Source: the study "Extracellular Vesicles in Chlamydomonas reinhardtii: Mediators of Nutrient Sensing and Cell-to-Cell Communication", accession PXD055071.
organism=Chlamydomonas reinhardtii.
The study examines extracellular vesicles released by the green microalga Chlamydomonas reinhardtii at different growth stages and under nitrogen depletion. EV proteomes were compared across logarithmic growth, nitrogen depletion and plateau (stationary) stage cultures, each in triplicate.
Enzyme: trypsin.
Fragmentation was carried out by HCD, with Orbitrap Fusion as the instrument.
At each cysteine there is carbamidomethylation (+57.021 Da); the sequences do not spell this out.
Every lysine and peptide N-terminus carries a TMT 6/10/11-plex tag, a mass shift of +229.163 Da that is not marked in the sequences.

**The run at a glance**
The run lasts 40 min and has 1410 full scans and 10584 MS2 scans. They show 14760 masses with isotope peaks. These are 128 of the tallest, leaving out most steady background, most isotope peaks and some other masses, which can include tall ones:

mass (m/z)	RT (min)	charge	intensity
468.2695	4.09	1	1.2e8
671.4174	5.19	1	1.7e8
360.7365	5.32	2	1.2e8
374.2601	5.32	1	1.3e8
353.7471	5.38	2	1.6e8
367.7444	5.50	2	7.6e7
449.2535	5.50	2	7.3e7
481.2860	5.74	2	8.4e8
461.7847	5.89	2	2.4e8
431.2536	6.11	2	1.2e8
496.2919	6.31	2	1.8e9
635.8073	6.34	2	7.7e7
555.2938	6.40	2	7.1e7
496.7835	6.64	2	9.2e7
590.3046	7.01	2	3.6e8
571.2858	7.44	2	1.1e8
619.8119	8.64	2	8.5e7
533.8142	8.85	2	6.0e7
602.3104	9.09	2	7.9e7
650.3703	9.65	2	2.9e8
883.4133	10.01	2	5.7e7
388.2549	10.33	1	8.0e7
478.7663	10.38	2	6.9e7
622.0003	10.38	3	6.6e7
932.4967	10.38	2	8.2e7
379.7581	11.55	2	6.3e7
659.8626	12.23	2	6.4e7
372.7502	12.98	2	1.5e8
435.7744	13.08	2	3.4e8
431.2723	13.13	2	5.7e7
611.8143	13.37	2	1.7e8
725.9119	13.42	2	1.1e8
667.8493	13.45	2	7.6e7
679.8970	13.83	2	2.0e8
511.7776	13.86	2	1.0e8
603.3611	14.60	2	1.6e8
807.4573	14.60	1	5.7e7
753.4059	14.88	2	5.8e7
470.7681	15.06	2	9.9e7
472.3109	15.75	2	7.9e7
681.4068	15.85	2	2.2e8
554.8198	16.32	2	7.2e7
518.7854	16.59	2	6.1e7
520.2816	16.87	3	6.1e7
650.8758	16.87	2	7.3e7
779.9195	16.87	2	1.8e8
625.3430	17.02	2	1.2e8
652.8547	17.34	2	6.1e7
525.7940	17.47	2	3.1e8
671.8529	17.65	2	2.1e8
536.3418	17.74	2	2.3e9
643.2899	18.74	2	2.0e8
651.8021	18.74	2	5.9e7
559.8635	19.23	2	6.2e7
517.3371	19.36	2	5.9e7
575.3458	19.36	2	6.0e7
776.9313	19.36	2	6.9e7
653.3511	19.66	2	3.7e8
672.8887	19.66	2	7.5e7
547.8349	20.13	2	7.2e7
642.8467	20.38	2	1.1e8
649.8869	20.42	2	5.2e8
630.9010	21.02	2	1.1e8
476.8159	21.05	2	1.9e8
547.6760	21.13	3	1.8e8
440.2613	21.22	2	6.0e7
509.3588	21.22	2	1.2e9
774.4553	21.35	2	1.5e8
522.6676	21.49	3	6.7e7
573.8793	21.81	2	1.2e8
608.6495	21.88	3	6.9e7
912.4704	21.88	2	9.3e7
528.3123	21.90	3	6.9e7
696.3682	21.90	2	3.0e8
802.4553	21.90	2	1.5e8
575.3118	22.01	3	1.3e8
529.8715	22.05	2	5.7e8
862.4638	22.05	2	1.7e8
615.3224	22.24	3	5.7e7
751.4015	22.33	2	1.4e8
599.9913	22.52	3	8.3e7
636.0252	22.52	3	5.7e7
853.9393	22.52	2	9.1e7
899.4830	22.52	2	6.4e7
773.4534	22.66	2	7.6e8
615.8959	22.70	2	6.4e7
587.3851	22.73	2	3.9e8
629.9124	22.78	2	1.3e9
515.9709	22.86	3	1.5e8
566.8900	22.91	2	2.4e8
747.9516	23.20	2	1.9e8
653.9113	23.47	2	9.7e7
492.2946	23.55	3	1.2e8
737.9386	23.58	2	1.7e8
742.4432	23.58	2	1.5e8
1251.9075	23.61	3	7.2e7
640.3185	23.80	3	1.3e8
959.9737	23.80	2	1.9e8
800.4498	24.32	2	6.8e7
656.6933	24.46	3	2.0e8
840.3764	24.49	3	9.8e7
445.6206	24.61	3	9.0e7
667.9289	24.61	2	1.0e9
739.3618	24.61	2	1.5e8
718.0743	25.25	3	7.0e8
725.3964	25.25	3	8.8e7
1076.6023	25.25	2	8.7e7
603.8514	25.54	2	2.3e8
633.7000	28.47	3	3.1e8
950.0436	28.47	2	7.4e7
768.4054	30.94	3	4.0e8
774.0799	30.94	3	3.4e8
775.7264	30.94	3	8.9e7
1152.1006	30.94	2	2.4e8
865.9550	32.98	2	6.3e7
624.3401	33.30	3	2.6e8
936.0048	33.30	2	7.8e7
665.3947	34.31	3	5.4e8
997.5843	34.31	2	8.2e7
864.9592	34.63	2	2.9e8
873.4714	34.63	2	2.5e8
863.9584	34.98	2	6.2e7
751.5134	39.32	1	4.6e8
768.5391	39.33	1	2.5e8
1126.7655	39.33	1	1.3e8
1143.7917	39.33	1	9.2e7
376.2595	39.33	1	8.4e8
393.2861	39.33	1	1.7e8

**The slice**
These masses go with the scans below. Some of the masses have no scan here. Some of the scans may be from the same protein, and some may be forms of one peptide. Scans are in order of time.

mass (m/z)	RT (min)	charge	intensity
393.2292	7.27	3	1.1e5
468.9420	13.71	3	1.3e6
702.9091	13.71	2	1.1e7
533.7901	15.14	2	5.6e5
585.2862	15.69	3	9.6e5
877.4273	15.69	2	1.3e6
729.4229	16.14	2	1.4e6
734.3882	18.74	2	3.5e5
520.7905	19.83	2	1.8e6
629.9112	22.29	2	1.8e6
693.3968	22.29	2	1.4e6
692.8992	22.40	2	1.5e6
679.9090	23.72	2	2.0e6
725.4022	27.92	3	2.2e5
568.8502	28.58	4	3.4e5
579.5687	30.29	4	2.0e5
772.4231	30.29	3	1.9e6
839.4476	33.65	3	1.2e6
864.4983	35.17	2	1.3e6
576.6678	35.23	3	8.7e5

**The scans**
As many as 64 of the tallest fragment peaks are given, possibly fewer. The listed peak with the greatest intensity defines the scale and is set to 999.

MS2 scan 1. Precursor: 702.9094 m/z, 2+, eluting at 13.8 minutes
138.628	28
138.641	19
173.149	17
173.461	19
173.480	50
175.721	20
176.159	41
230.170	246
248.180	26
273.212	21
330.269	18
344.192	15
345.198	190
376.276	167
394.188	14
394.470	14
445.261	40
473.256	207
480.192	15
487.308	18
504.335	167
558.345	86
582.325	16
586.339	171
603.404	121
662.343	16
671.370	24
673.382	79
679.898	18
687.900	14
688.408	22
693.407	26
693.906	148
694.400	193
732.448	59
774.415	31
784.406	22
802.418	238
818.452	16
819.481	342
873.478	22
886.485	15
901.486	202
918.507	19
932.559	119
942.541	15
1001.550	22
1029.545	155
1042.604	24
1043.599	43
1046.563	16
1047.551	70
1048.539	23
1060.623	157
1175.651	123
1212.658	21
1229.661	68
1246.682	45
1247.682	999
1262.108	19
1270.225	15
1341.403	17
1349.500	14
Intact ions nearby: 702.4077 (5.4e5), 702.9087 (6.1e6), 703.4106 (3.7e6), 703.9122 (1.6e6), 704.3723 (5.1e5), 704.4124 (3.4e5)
Candidate peptides:
* DQISEVQK (99%)
Protein: Large ribosomal subunit protein eL24-related N-terminal domain-containing protein (CHLRE_09g391097v5, A0A2K3DE61)
Matched peaks:
819.481	y(5)
230.170	tag ion
802.418	b(5)
473.256	b(2)
901.486	b(6)
694.400	parent-NH3++
345.198	b(1)
586.339	b(3)
504.335	y(2)
376.276	y(1)
1060.623	y(7)
1029.545	b(7)
693.906	parent-H2O++
603.404	y(3)
932.559	y(6)
558.345	a(3)
732.448	y(4)
1043.599	y(7)-NH3
445.261	a(2)
1042.604	y(7)-H2O
784.406	b(5)-H2O
1001.550	a(7)
487.308	y(2)-NH3

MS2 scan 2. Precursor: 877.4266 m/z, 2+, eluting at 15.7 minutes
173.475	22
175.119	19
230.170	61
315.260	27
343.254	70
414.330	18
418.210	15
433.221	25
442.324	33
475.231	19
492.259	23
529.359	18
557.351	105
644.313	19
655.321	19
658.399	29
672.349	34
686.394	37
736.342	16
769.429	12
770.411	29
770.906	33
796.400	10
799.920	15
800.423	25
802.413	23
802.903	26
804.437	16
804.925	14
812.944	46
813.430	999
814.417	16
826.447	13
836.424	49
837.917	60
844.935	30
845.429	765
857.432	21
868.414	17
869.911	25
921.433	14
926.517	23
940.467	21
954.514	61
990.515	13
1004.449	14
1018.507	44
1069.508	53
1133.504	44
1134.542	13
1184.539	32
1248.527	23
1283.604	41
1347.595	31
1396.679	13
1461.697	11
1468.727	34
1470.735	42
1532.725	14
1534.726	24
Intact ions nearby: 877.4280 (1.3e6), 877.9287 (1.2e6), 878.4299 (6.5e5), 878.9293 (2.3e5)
Candidate peptides:
* LVDEM(ox)GQPM(ox)GPYR (90%)
Protein: PPM-type phosphatase domain-containing protein (CHLRE_01g030200v5, A8HQG8)
Matched peaks:
845.429	parent-CH4SO++
557.351	b(3)
343.254	b(1)
230.170	tag ion
954.514	b(7)-CH4SO
1133.504	y(10)-CH4SO
1018.507	b(7)
686.394	b(4)
672.349	y(6)-CH4SO
442.324	b(2)
1347.595	y(12)-CH4SO
658.399	a(4)
315.260	a(1)
492.259	y(4)
1248.527	y(11)-CH4SO
857.432	y(8)-CH4SO
475.231	y(4)-NH3
175.119	y(1)
529.359	a(3)
414.330	a(2)
868.414	parent-H2O++
736.342	y(6)
418.210	y(3)-NH3
921.433	y(8)
826.447	b(6)-CH4SO
990.515	a(7)
769.429	b(5)-CH4SO

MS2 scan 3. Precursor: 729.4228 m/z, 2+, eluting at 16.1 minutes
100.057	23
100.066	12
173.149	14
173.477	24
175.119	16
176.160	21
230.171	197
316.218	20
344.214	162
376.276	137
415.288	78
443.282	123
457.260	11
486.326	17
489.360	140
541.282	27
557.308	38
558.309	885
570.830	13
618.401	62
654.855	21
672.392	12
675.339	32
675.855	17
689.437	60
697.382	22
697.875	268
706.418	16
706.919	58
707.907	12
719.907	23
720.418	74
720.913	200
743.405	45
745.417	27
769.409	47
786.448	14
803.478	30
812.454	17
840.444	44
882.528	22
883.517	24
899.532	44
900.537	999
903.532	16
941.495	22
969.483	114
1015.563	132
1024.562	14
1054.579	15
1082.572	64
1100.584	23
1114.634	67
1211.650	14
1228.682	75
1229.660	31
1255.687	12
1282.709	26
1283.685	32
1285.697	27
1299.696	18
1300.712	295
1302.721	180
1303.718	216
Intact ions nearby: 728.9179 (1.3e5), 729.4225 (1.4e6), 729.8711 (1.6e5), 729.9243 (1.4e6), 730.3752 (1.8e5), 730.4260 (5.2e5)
Candidate peptides:
* NVDPNAELK (99%)
Protein: Hyaluronan/mRNA-binding protein domain-containing protein (CHLRE_09g393358v5, A8J087)
Matched peaks:
900.537	y(6)
558.309	b(3)
720.913	parent-NH3++
230.171	tag ion
344.214	b(1)
489.360	y(2)
376.276	y(1)
1015.563	y(7)
443.282	b(2)
969.483	b(7)
415.288	a(2)
720.418	parent-H2O++
1114.634	y(8)
1082.572	b(8)
618.401	y(3)
689.437	y(4)
769.409	b(5)
840.444	b(6)
803.478	y(5)
541.282	b(3)-NH3
883.517	y(6)-NH3
941.495	a(7)
882.528	y(6)-H2O
316.218	a(1)
1054.579	a(8)
786.448	y(5)-NH3

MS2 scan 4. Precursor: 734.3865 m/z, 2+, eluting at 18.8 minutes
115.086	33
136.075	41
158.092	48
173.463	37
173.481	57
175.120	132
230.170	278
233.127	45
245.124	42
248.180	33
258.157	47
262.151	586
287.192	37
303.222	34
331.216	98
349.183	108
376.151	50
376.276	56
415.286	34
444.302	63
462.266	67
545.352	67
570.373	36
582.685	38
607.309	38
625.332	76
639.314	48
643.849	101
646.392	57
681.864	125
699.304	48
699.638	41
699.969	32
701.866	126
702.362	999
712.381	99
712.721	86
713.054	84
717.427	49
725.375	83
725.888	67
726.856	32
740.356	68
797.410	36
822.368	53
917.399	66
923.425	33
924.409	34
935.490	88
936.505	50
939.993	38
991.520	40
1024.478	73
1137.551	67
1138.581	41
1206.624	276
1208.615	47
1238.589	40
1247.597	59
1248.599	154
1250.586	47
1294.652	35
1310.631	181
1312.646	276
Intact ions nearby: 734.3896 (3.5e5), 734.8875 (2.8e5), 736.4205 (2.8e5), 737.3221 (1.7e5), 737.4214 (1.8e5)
Candidate peptides:
* TLTTAW(diox)VGDSR (90%)
Protein: PPM-type phosphatase domain-containing protein (CHLRE_01g030200v5, A8HQG8)
Matched peaks:
262.151	y(2)
230.170	tag ion
1206.624	b(9)
175.120	y(1)
331.216	b(1)
935.490	b(6)
725.375	parent-H2O++
1024.478	y(9)
1137.551	y(10)
545.352	b(3)
444.302	b(2)
646.392	b(4)
822.368	y(7)
717.427	b(5)
158.092	y(1)-NH3
245.124	y(2)-NH3
303.222	a(1)
923.425	y(8)

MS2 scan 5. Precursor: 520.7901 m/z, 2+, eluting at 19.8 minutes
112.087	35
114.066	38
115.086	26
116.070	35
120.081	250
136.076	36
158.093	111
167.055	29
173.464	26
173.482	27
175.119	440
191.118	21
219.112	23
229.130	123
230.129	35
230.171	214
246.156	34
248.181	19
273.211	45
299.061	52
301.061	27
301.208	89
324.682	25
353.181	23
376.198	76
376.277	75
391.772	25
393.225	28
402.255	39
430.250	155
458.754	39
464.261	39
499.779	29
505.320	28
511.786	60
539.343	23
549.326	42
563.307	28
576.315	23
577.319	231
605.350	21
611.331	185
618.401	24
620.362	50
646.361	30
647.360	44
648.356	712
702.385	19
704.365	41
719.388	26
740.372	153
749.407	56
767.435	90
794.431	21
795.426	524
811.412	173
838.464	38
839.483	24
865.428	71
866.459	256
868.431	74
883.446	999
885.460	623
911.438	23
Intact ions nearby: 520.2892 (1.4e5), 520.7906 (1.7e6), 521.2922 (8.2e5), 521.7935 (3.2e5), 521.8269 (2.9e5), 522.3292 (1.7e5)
Candidate peptides:
* AEFAFAR (99%)
Protein: Protein BCCIP homolog (CHLRE_03g200991v5, A0A2K3DZK3)
Matched peaks:
648.356	b(4)
795.426	b(5)
175.119	y(1)
866.459	b(6)
120.081	imm. F
577.319	b(3)
230.171	tag ion
611.331	y(5)
430.250	b(2)
740.372	y(6)
229.130	y(2)-NH3
158.093	y(1)-NH3
301.208	b(1)
376.198	y(3)-NH3
511.786	parent-H2O++
620.362	a(4)
273.211	a(1)
549.326	a(3)
402.255	a(2)
464.261	y(4)
838.464	a(6)
112.087	imm. R-NH3
246.156	y(2)
393.225	y(3)
219.112	internal-FA
191.118	internal-FA-CO

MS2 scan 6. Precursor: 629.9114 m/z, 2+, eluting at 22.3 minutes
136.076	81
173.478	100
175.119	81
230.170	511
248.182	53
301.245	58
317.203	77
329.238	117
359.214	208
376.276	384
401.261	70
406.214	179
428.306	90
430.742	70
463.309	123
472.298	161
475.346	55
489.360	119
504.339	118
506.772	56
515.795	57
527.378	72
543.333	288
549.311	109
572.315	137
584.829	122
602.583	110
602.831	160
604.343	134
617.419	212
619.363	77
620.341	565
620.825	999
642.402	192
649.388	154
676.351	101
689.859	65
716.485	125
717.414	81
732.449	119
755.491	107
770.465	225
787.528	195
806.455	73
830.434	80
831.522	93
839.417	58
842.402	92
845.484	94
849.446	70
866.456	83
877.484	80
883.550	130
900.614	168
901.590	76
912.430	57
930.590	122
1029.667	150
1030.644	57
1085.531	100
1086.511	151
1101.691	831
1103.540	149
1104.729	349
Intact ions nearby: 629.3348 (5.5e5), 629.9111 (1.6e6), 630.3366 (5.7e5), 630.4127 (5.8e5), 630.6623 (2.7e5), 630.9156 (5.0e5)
Candidate peptides:
* VVVLDAGK (90%)
Protein: ABC transporter, multidrug resistance associated protein (CHLRE_13g564900v5, A0A2K3CZ64)
Matched peaks:
230.170	tag ion
376.276	y(1)
883.550	b(7)
930.590	y(7)
732.449	y(5)
504.339	y(3)
329.238	b(1)
755.491	b(5)
831.522	y(6)
428.306	b(2)
619.363	y(4)
527.378	b(3)
301.245	a(1)
Further peaks fit a co-eluting peptide: ELAVQIK [z=2] - b(2) 472.298, y(2) 489.360, b(3) 543.333, y(3) 617.419, b(4) 642.402, y(4) 716.485, b(5) 770.465, y(5) 787.528, y(6) 900.614

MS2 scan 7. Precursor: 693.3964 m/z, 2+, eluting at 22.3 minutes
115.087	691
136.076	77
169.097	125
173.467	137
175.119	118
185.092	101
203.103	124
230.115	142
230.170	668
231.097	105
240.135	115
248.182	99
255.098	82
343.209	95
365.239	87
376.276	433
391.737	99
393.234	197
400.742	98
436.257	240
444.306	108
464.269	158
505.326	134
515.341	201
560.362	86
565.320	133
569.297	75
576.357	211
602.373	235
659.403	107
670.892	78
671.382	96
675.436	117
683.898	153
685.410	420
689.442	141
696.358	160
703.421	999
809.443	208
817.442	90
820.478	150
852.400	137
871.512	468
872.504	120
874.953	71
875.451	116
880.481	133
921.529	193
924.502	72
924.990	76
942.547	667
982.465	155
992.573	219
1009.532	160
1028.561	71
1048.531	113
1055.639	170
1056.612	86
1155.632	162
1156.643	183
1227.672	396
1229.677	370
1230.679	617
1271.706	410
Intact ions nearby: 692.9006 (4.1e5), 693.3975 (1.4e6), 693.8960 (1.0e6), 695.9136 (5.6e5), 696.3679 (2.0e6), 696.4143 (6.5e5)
Candidate peptides:
* YATMLAEK picked at isotope +1 (90%)
Protein: phosphoenolpyruvate carboxykinase (ATP) (CHLRE_02g141400v5, A8J0N7)
Matched peaks:
230.170	tag ion
376.276	y(1)
992.573	y(7)
576.357	y(3)
809.443	b(5)
393.234	b(1)
921.529	y(6)
696.358	b(4)
1009.532	b(7)
464.269	b(2)
683.898	parent-H2O++
820.478	y(5)
689.442	y(4)
505.326	y(2)
880.481	b(6)
565.320	b(3)
365.239	a(1)
136.076	imm. Y

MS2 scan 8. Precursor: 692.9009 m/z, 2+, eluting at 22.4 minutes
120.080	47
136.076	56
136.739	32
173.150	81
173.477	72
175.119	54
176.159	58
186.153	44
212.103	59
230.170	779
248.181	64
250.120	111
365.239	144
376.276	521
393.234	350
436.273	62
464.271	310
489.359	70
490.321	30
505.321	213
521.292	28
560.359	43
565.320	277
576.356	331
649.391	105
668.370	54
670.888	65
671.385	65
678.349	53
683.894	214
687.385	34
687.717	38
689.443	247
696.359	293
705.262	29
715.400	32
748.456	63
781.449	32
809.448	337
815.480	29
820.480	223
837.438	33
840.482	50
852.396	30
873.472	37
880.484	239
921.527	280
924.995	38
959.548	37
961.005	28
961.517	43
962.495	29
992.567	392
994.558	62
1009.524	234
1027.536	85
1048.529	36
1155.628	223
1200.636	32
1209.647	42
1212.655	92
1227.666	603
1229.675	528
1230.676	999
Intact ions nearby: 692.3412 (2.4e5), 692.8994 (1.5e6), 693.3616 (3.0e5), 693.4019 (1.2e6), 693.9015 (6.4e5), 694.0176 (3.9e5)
Candidate peptides:
* YATMLAEK (99%)
Protein: phosphoenolpyruvate carboxykinase (ATP) (CHLRE_02g141400v5, A8J0N7)
Matched peaks:
230.170	tag ion
376.276	y(1)
992.567	y(7)
393.234	b(1)
809.448	b(5)
576.356	y(3)
464.271	b(2)
696.359	b(4)
921.527	y(6)
565.320	b(3)
689.443	y(4)
880.484	b(6)
1009.524	b(7)
820.480	y(5)
683.894	parent-H2O++
505.321	y(2)
365.239	a(1)
436.273	a(2)
136.076	imm. Y
668.370	a(4)
678.349	b(4)-H2O
781.449	a(5)

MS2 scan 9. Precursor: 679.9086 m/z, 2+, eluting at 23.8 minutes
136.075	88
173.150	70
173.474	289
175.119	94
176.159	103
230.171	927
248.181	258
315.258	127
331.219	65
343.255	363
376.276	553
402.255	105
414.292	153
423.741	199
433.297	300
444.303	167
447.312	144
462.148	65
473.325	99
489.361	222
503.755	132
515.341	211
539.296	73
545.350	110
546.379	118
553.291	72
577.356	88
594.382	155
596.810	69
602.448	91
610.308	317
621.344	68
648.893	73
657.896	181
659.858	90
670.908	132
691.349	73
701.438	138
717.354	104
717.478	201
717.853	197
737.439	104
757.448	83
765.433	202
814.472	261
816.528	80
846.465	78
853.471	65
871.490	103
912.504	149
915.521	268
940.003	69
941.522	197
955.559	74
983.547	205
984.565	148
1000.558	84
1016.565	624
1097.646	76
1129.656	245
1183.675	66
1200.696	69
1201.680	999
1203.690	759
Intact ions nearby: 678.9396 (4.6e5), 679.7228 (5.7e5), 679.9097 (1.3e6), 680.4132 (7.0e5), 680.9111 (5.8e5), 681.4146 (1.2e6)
Candidate peptides:
* LTTGYFAK (99%)
Protein: Hydroxyproline-rich cell wall protein (CHLRE_16g693601v5, A0A2K3CSD6)
Matched peaks:
230.171	tag ion
1016.565	y(7)
376.276	y(1)
343.255	b(1)
915.521	y(6)
814.472	y(5)
983.547	b(7)
765.433	b(5)
444.303	b(2)
594.382	y(3)
912.504	b(6)
447.312	y(2)
670.908	parent-H2O++
315.258	a(1)
545.350	b(3)
737.439	a(5)
577.356	y(3)-NH3
136.075	imm. Y
757.448	y(4)

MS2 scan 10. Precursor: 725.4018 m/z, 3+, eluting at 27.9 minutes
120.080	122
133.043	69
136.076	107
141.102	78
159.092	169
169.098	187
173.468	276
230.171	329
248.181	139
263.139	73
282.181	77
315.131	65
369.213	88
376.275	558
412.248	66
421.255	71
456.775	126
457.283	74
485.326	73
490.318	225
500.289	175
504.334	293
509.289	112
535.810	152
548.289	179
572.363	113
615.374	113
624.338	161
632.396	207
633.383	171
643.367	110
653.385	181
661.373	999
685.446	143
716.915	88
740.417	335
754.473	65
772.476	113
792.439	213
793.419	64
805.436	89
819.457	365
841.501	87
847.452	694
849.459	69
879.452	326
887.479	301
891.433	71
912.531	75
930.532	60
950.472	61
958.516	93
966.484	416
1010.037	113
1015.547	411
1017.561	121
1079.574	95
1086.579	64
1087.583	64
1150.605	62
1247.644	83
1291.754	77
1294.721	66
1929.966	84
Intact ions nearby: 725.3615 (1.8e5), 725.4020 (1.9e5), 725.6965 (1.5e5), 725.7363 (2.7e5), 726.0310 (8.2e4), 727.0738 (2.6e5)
Candidate peptides:
* ALASISSASAAGAFSYNK (99%)
Protein: Uncharacterized protein (CHLRE_13g562850v5, A8HR79)
Matched peaks:
376.275	y(1)
1015.547	y(7)
740.417	y(4)
230.171	tag ion
887.479	y(5)
490.318	y(2)
653.385	y(3)
685.446	b(5)
120.080	imm. F
1017.561	b(9)
572.363	b(4)
772.476	b(6)
136.076	imm. Y
958.516	y(6)
841.501	b(7)-H2O
912.531	b(8)-H2O
485.326	b(3)
754.473	b(6)-H2O
1087.583	y(8) iso1
793.419	y(14)-NH3++
1086.579	y(8)
930.532	b(8)

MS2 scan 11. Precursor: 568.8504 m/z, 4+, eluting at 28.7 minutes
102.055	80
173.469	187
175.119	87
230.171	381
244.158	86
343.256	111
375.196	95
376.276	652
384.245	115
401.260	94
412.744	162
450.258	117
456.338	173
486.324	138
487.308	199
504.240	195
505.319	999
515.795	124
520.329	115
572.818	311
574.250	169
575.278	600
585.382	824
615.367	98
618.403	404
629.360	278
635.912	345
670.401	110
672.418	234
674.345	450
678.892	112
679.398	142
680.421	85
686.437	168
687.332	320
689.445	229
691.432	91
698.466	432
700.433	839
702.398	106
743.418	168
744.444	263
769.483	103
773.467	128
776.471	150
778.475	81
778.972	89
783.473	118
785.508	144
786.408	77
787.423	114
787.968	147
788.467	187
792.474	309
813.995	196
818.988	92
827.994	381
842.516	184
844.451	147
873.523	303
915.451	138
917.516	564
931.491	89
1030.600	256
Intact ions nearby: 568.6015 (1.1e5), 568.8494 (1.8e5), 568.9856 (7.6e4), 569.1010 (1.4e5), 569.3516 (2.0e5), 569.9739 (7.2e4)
Candidate peptides:
* LLELSGAKEPSALEK (99%)
Protein: Uncharacterized protein (CHLRE_13g562850v5, A8HR79)
Matched peaks:
505.319	y(2)
700.433	b(9)++
585.382	b(3)
376.276	y(1)
698.466	b(4)
618.403	y(3)
827.994	b(12)++
230.171	tag ion
635.912	b(8)++
792.474	b(11)++
873.523	y(6)
744.444	y(10)++
672.418	y(4)-NH3
689.445	y(4)
487.308	y(2)-H2O
788.467	y(11)++ iso1
842.516	b(6)
456.338	b(2)
776.471	y(5)
787.968	y(11)++
785.508	b(5)
486.324	internal-GAK
783.473	b(11)-H2O++
343.256	b(1)
615.367	internal-GAKE
818.988	b(12)-H2O++
691.432	b(9)-H2O++
244.158	y(2)-H2O++
680.421	y(8)++
102.055	imm. E

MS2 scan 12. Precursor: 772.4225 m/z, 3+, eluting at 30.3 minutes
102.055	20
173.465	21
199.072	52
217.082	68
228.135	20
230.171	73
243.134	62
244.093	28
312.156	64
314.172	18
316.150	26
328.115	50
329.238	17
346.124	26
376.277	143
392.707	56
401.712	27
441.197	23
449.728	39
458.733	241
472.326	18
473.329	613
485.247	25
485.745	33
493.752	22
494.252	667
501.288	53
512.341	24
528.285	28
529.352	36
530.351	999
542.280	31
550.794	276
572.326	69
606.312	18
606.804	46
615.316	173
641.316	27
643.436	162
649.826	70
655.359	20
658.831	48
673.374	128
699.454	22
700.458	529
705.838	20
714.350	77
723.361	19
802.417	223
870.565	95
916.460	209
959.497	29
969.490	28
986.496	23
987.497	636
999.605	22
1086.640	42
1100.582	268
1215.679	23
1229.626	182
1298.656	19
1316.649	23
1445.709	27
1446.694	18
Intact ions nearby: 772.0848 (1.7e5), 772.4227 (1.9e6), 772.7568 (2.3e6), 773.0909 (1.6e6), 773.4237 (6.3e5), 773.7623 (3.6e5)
Candidate peptides:
* VGDATENALESEVAGLGPK (99%)
Protein: SAM domain-containing protein (CHLRE_10g419950v5, A0A2K3D937)
Matched peaks:
530.351	y(3)
987.497	b(8)
473.329	y(2)
700.458	y(5)
1100.582	b(9)
802.417	b(6)
916.460	b(7)
1229.626	b(10)
643.436	y(4)
376.277	y(1)
673.374	b(5)
870.565	y(7)
230.171	tag ion
572.326	b(4)
217.082	internal-ES
243.134	internal-LE
501.288	b(3)
199.072	internal-ES-H2O
328.115	internal-ESE-H2O
1086.640	y(9)
959.497	a(8)
244.093	internal-EN
969.490	b(8)-H2O
1445.709	b(12)
346.124	internal-ESE
316.150	internal-SEV
512.341	y(3)-H2O
1316.649	b(11)
1215.679	y(10)
999.605	y(8)
102.055	imm. E
228.135	internal-VAG
655.359	b(5)-H2O
1298.656	b(11)-H2O
314.172	internal-ALE
329.238	b(1)

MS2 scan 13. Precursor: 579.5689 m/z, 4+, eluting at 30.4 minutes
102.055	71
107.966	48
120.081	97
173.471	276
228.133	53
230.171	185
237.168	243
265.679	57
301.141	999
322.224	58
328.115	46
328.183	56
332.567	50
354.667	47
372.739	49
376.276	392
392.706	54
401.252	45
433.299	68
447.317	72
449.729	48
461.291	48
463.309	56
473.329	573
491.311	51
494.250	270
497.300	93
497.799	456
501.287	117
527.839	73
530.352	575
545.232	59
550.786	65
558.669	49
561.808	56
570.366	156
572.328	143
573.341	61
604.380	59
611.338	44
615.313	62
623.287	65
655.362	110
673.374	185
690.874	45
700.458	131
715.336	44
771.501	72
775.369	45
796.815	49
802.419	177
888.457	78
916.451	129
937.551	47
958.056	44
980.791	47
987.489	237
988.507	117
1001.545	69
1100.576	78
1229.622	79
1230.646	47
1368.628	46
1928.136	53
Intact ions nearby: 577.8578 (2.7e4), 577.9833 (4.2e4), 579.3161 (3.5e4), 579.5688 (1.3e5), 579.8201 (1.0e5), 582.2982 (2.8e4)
Same neutral mass as scan 12, at another charge and at about the same time. The peaks in common include that scan's b(7), b(8), b(9), b(10), y(1), y(2), y(3) and y(5).
Candidate peptides:
* VGDATENALESEVAGLGPK (99%)
Protein: SAM domain-containing protein (CHLRE_10g419950v5, A0A2K3D937)
Matched peaks:
530.352	y(3)
473.329	y(2)
376.276	y(1)
237.168	y(2)++
987.489	b(8)
230.171	tag ion
673.374	b(5)
802.419	b(6)
572.328	b(4)
700.458	y(5)
916.451	b(7)
501.287	b(3)
655.362	b(5)-H2O
1229.622	b(10)
1100.576	b(9)
771.501	y(6)
102.055	imm. E
322.224	y(4)++
265.679	y(3)++
228.133	internal-VAG

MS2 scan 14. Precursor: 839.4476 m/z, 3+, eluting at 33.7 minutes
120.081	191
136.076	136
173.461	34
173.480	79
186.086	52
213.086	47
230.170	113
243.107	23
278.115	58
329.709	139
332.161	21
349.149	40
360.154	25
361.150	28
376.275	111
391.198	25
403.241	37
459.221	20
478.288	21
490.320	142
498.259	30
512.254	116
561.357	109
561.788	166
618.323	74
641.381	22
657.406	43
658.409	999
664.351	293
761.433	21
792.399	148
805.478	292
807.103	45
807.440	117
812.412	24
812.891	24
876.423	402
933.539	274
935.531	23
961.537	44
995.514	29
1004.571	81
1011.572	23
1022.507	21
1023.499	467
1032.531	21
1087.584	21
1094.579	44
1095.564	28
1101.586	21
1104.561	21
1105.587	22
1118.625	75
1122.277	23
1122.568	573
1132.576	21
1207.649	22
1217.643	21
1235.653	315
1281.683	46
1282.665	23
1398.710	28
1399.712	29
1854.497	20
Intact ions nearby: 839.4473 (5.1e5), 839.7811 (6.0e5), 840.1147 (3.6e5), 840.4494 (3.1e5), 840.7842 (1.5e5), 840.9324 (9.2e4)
Candidate peptides:
* TFGEPDFVIYNAGAFPANK (99%)
Protein: phosphoenolpyruvate carboxykinase (ATP) (CHLRE_02g141400v5, A8J0N7)
Matched peaks:
658.409	y(4)
1122.568	b(8)
1023.499	b(7)
876.423	b(6)
1235.653	b(9)
664.351	b(4)
805.478	y(5)
933.539	y(7)
120.081	imm. F
490.320	y(2)
329.709	y(4)++
136.076	imm. Y
230.170	tag ion
376.275	y(1)
561.357	y(3)
1004.571	y(8)
1118.625	y(9)
278.115	internal-YN
186.086	internal-NA
213.086	internal-PD
1281.683	y(10)
1094.579	a(8)
349.149	internal-YNA
403.241	y(5)++
1399.712	b(10) iso1
1398.710	b(10)
360.154	internal-PDF
391.198	internal-IYN
243.107	internal-NAG
1207.649	a(9)
641.381	y(4)-NH3
1104.561	b(8)-H2O
478.288	b(2)
1101.586	y(9)-NH3
1217.643	b(9)-H2O
459.221	internal-PDFV

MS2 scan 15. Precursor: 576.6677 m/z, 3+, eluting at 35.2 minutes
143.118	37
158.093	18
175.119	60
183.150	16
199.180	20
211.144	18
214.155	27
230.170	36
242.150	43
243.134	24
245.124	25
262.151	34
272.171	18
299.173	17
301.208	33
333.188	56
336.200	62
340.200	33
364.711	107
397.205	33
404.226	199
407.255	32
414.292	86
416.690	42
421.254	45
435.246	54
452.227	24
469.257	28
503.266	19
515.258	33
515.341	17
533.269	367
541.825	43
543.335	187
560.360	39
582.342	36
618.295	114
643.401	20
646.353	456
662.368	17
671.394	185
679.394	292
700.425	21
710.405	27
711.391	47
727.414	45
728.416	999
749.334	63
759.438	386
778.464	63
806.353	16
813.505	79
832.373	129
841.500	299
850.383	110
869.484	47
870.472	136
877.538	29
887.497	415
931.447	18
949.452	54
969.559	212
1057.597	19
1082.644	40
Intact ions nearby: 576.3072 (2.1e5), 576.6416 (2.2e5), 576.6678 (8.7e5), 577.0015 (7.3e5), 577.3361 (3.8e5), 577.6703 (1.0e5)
Candidate peptides:
* ALEQGIQLLEAASR (99%)
Protein: SAM domain-containing protein (CHLRE_10g419950v5, A0A2K3D937)
Matched peaks:
728.416	b(5)
646.353	y(6)
887.497	y(8)
759.438	y(7)
533.269	y(5)
841.500	b(6)
969.559	b(7)
404.226	y(4)
543.335	b(3)
671.394	b(4)
870.472	y(8)-NH3
414.292	b(2)
813.505	a(6)
175.119	y(1)
333.188	y(3)
435.246	y(8)-H2O++
869.484	y(8)-H2O
711.391	b(5)-NH3
242.150	internal-IQ
1082.644	b(8)
230.170	tag ion
262.151	y(2)
301.208	b(1)
515.258	y(5)-H2O
710.405	b(5)-H2O
214.155	internal-IQ-CO
245.124	y(2)-NH3
243.134	internal-LE
700.425	a(5)
643.401	a(4)
1057.597	y(10)
158.093	y(1)-NH3
299.173	internal-QGI
515.341	a(3)
Further peaks fit a co-eluting peptide: ASDDMTVVPLFFR [z=3] - y(3) 469.257, b(3) 503.266, y(4) 582.342, b(4) 618.295, y(5) 679.394, b(5) 749.334, y(6) 778.464, b(6) 850.383, b(7) 949.452

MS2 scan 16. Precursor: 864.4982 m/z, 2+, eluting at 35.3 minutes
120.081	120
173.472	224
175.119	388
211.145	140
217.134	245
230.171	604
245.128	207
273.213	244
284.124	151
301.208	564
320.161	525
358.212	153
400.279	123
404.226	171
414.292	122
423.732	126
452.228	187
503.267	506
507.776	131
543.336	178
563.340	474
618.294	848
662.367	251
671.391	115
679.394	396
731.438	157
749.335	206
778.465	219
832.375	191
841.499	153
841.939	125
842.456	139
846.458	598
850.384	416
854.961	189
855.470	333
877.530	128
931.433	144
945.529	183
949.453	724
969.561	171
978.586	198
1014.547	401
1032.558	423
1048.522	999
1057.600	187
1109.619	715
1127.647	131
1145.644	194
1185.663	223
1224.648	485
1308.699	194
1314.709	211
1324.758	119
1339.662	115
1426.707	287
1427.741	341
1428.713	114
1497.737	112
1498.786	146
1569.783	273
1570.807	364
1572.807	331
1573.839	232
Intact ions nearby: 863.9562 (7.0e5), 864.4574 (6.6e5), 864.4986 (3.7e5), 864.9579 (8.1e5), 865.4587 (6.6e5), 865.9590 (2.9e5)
The same neutral mass as scan 15, at another charge and at about the same time. The peaks in common include scan 15's b(2), b(3), b(4), b(6), b(7), y(1), y(4) and y(10).
Candidate peptides:
* ALEQGIQLLEAASR (99%)
Protein: SAM domain-containing protein (CHLRE_10g419950v5, A0A2K3D937)
Matched peaks:
230.171	tag ion
301.208	b(1)
175.119	y(1)
273.213	a(1)
1185.663	y(11)
1314.709	y(12)
245.128	y(2)-NH3
1057.600	y(10)
543.336	b(3)
404.226	y(4)
969.561	b(7)
841.499	b(6)
414.292	b(2)
1324.758	b(10)
671.391	b(4)
Further peaks fit a co-eluting peptide: ASDDMTVVPLFFR [z=2] - b(3) 503.267, b(4) 618.294, y(5) 679.394, b(5) 749.335, y(6) 778.465, b(6) 850.384, y(7) 877.530, b(7) 949.453, b(8) 1048.522, y(9) 1109.619, y(10) 1224.648, y(12) 1426.707

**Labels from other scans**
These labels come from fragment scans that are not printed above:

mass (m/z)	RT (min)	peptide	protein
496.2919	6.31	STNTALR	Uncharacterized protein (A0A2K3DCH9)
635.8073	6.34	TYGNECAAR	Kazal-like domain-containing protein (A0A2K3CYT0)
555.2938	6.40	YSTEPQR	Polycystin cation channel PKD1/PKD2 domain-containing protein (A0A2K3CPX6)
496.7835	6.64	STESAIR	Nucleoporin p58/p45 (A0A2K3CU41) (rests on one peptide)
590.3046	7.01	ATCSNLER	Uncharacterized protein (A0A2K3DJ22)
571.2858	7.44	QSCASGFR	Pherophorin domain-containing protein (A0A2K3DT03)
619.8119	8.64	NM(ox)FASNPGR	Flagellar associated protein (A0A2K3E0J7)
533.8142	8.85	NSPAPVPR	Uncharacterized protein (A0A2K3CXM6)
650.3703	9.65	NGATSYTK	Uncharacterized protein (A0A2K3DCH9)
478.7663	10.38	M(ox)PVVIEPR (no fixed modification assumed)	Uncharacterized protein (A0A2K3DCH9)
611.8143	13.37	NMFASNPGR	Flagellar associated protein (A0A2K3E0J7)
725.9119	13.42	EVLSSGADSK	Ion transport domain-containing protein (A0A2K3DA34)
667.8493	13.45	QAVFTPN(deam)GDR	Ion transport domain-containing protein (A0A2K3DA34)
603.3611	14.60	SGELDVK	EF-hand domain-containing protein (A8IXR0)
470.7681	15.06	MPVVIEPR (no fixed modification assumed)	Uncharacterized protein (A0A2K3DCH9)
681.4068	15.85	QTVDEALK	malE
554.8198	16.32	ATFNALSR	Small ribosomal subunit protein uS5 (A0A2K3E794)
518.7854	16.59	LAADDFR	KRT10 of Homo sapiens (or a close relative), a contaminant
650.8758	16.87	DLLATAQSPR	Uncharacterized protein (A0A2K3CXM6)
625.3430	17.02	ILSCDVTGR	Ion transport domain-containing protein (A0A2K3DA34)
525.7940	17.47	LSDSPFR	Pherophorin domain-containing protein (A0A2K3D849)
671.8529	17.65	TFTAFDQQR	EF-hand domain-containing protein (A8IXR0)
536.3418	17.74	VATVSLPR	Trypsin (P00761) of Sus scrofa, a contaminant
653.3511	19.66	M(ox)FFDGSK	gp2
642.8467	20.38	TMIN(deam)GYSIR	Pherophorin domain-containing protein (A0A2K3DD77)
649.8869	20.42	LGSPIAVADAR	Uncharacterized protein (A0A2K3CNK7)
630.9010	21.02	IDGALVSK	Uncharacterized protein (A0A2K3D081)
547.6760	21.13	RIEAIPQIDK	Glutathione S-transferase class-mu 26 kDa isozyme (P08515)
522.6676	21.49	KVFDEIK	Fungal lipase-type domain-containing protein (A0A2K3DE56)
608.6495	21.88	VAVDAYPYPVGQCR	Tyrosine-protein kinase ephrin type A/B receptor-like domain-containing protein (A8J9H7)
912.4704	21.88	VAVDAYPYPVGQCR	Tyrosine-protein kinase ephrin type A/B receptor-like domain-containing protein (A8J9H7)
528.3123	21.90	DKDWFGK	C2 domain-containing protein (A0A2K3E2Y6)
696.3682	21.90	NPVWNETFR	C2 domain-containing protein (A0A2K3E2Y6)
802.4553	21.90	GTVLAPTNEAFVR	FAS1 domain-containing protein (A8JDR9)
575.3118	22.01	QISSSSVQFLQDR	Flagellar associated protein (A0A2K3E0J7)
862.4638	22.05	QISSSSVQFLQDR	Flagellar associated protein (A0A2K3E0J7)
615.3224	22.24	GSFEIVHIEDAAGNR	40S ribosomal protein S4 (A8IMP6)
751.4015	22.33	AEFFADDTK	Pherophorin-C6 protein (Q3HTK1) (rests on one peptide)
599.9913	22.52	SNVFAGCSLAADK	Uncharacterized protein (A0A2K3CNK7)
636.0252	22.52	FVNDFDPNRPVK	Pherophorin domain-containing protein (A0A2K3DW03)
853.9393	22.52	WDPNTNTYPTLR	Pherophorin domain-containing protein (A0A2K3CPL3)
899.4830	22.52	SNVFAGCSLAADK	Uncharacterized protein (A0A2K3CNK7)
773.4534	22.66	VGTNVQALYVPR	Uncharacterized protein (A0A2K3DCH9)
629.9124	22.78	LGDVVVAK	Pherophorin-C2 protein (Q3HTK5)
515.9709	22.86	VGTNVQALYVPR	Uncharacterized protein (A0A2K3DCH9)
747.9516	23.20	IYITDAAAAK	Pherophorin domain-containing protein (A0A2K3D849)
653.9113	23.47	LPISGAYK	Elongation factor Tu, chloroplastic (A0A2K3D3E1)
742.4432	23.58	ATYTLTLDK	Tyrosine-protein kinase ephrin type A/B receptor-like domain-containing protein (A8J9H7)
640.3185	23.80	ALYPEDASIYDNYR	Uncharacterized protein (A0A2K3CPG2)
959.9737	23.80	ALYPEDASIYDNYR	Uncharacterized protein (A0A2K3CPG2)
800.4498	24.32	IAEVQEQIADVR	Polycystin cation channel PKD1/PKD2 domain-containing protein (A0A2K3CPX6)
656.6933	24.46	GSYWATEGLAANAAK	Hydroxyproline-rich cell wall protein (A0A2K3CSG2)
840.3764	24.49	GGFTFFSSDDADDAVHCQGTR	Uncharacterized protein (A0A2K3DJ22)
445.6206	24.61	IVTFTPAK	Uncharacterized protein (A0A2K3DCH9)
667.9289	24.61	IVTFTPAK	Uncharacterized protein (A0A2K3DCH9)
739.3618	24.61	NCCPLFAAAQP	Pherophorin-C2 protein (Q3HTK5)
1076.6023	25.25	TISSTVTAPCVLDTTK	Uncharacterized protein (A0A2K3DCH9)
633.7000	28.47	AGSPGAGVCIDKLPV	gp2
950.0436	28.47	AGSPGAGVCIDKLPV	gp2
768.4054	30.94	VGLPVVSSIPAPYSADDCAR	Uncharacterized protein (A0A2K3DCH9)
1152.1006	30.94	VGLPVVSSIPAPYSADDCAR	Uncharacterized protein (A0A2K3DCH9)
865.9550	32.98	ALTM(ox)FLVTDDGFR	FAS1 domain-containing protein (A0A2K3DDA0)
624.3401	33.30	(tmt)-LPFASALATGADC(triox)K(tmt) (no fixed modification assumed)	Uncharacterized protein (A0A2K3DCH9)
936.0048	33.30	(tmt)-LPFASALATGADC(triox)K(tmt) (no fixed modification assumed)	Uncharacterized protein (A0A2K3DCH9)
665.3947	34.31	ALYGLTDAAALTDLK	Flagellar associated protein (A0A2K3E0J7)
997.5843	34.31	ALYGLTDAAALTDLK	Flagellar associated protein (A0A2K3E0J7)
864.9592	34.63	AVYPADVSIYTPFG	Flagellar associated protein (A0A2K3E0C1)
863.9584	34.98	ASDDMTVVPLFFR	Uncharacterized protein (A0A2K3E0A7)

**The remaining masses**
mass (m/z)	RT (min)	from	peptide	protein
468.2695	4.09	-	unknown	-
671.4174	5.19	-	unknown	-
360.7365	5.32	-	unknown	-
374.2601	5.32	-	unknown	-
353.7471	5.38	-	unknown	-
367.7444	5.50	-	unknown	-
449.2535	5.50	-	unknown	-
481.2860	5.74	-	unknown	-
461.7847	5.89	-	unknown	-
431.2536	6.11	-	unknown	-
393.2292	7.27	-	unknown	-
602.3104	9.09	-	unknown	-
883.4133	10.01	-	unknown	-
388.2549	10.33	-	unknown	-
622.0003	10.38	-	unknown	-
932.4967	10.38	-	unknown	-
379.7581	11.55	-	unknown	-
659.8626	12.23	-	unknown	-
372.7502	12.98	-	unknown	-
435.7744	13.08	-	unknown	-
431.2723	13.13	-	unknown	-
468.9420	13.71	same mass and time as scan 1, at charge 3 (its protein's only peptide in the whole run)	DQISEVQK	Large ribosomal subunit protein eL24-related N-terminal domain-containing protein (A0A2K3DE61) (rests on one peptide)
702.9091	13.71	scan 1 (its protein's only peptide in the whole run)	DQISEVQK	Large ribosomal subunit protein eL24-related N-terminal domain-containing protein (A0A2K3DE61) (rests on one peptide)
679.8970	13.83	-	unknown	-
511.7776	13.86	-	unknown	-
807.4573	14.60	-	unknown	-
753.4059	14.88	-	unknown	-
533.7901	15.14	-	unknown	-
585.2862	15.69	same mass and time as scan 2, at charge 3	LVDEM(ox)GQPM(ox)GPYR	PPM-type phosphatase domain-containing protein (A8HQG8)
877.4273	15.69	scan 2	LVDEM(ox)GQPM(ox)GPYR	PPM-type phosphatase domain-containing protein (A8HQG8)
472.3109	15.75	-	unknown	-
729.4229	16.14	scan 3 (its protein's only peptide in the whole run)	NVDPNAELK	Hyaluronan/mRNA-binding protein domain-containing protein (A8J087) (rests on one peptide)
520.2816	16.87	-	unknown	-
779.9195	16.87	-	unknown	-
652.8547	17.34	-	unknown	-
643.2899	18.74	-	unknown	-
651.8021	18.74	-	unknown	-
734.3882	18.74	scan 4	TLTTAW(diox)VGDSR	PPM-type phosphatase domain-containing protein (A8HQG8)
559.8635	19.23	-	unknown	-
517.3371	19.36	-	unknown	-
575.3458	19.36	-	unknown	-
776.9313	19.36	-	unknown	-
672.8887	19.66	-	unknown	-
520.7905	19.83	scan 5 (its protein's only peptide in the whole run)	AEFAFAR	Protein BCCIP homolog (A0A2K3DZK3) (rests on one peptide)
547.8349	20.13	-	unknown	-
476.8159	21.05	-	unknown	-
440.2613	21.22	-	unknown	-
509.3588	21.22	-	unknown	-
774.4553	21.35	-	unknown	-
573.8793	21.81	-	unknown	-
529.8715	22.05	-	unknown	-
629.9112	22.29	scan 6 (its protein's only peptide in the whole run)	VVVLDAGK	ABC transporter, multidrug resistance associated protein (A0A2K3CZ64) (rests on one peptide)
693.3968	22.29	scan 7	YATMLAEK picked at isotope +1	phosphoenolpyruvate carboxykinase (ATP) (A8J0N7)
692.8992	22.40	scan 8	YATMLAEK	phosphoenolpyruvate carboxykinase (ATP) (A8J0N7)
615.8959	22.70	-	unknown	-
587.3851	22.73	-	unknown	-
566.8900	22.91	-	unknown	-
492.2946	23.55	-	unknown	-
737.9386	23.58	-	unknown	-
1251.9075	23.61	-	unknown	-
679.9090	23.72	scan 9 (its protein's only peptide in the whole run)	LTTGYFAK	Hydroxyproline-rich cell wall protein (A0A2K3CSD6) (rests on one peptide)
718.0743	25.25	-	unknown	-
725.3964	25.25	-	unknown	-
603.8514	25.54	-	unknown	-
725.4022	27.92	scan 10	ALASISSASAAGAFSYNK	Uncharacterized protein (A8HR79)
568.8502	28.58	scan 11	LLELSGAKEPSALEK	Uncharacterized protein (A8HR79)
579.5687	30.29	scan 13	VGDATENALESEVAGLGPK	SAM domain-containing protein (A0A2K3D937)
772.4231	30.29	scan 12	VGDATENALESEVAGLGPK	SAM domain-containing protein (A0A2K3D937)
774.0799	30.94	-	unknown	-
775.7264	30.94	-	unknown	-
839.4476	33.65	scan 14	TFGEPDFVIYNAGAFPANK	phosphoenolpyruvate carboxykinase (ATP) (A8J0N7)
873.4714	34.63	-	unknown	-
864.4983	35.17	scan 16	ALEQGIQLLEAASR	SAM domain-containing protein (A0A2K3D937)
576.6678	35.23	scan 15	ALEQGIQLLEAASR	SAM domain-containing protein (A0A2K3D937)
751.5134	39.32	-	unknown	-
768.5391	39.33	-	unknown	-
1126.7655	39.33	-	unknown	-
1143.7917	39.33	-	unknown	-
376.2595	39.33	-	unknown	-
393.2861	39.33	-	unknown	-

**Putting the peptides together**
- Scans 2 and 4: 2 peptides of PPM-type phosphatase domain-containing protein (CHLRE_01g030200v5, A8HQG8). These scans cover residues 254-264 and 305-317 of its 424 residues.
- Scans 7, 8 and 14: 2 peptides of phosphoenolpyruvate carboxykinase (ATP) (CHLRE_02g141400v5, A8J0N7). These scans cover residues 205-223 and 464-471 of its 610 residues.
- Scans 10 and 11: 2 peptides of Uncharacterized protein (CHLRE_13g562850v5, A8HR79). These scans cover residues 159-176 and 185-199 of its 266 residues.
- Scans 12, 13, 15 and 16: 2 peptides of SAM domain-containing protein (CHLRE_10g419950v5, A0A2K3D937). These scans cover residues 335-353 and 377-390 of its 576 residues.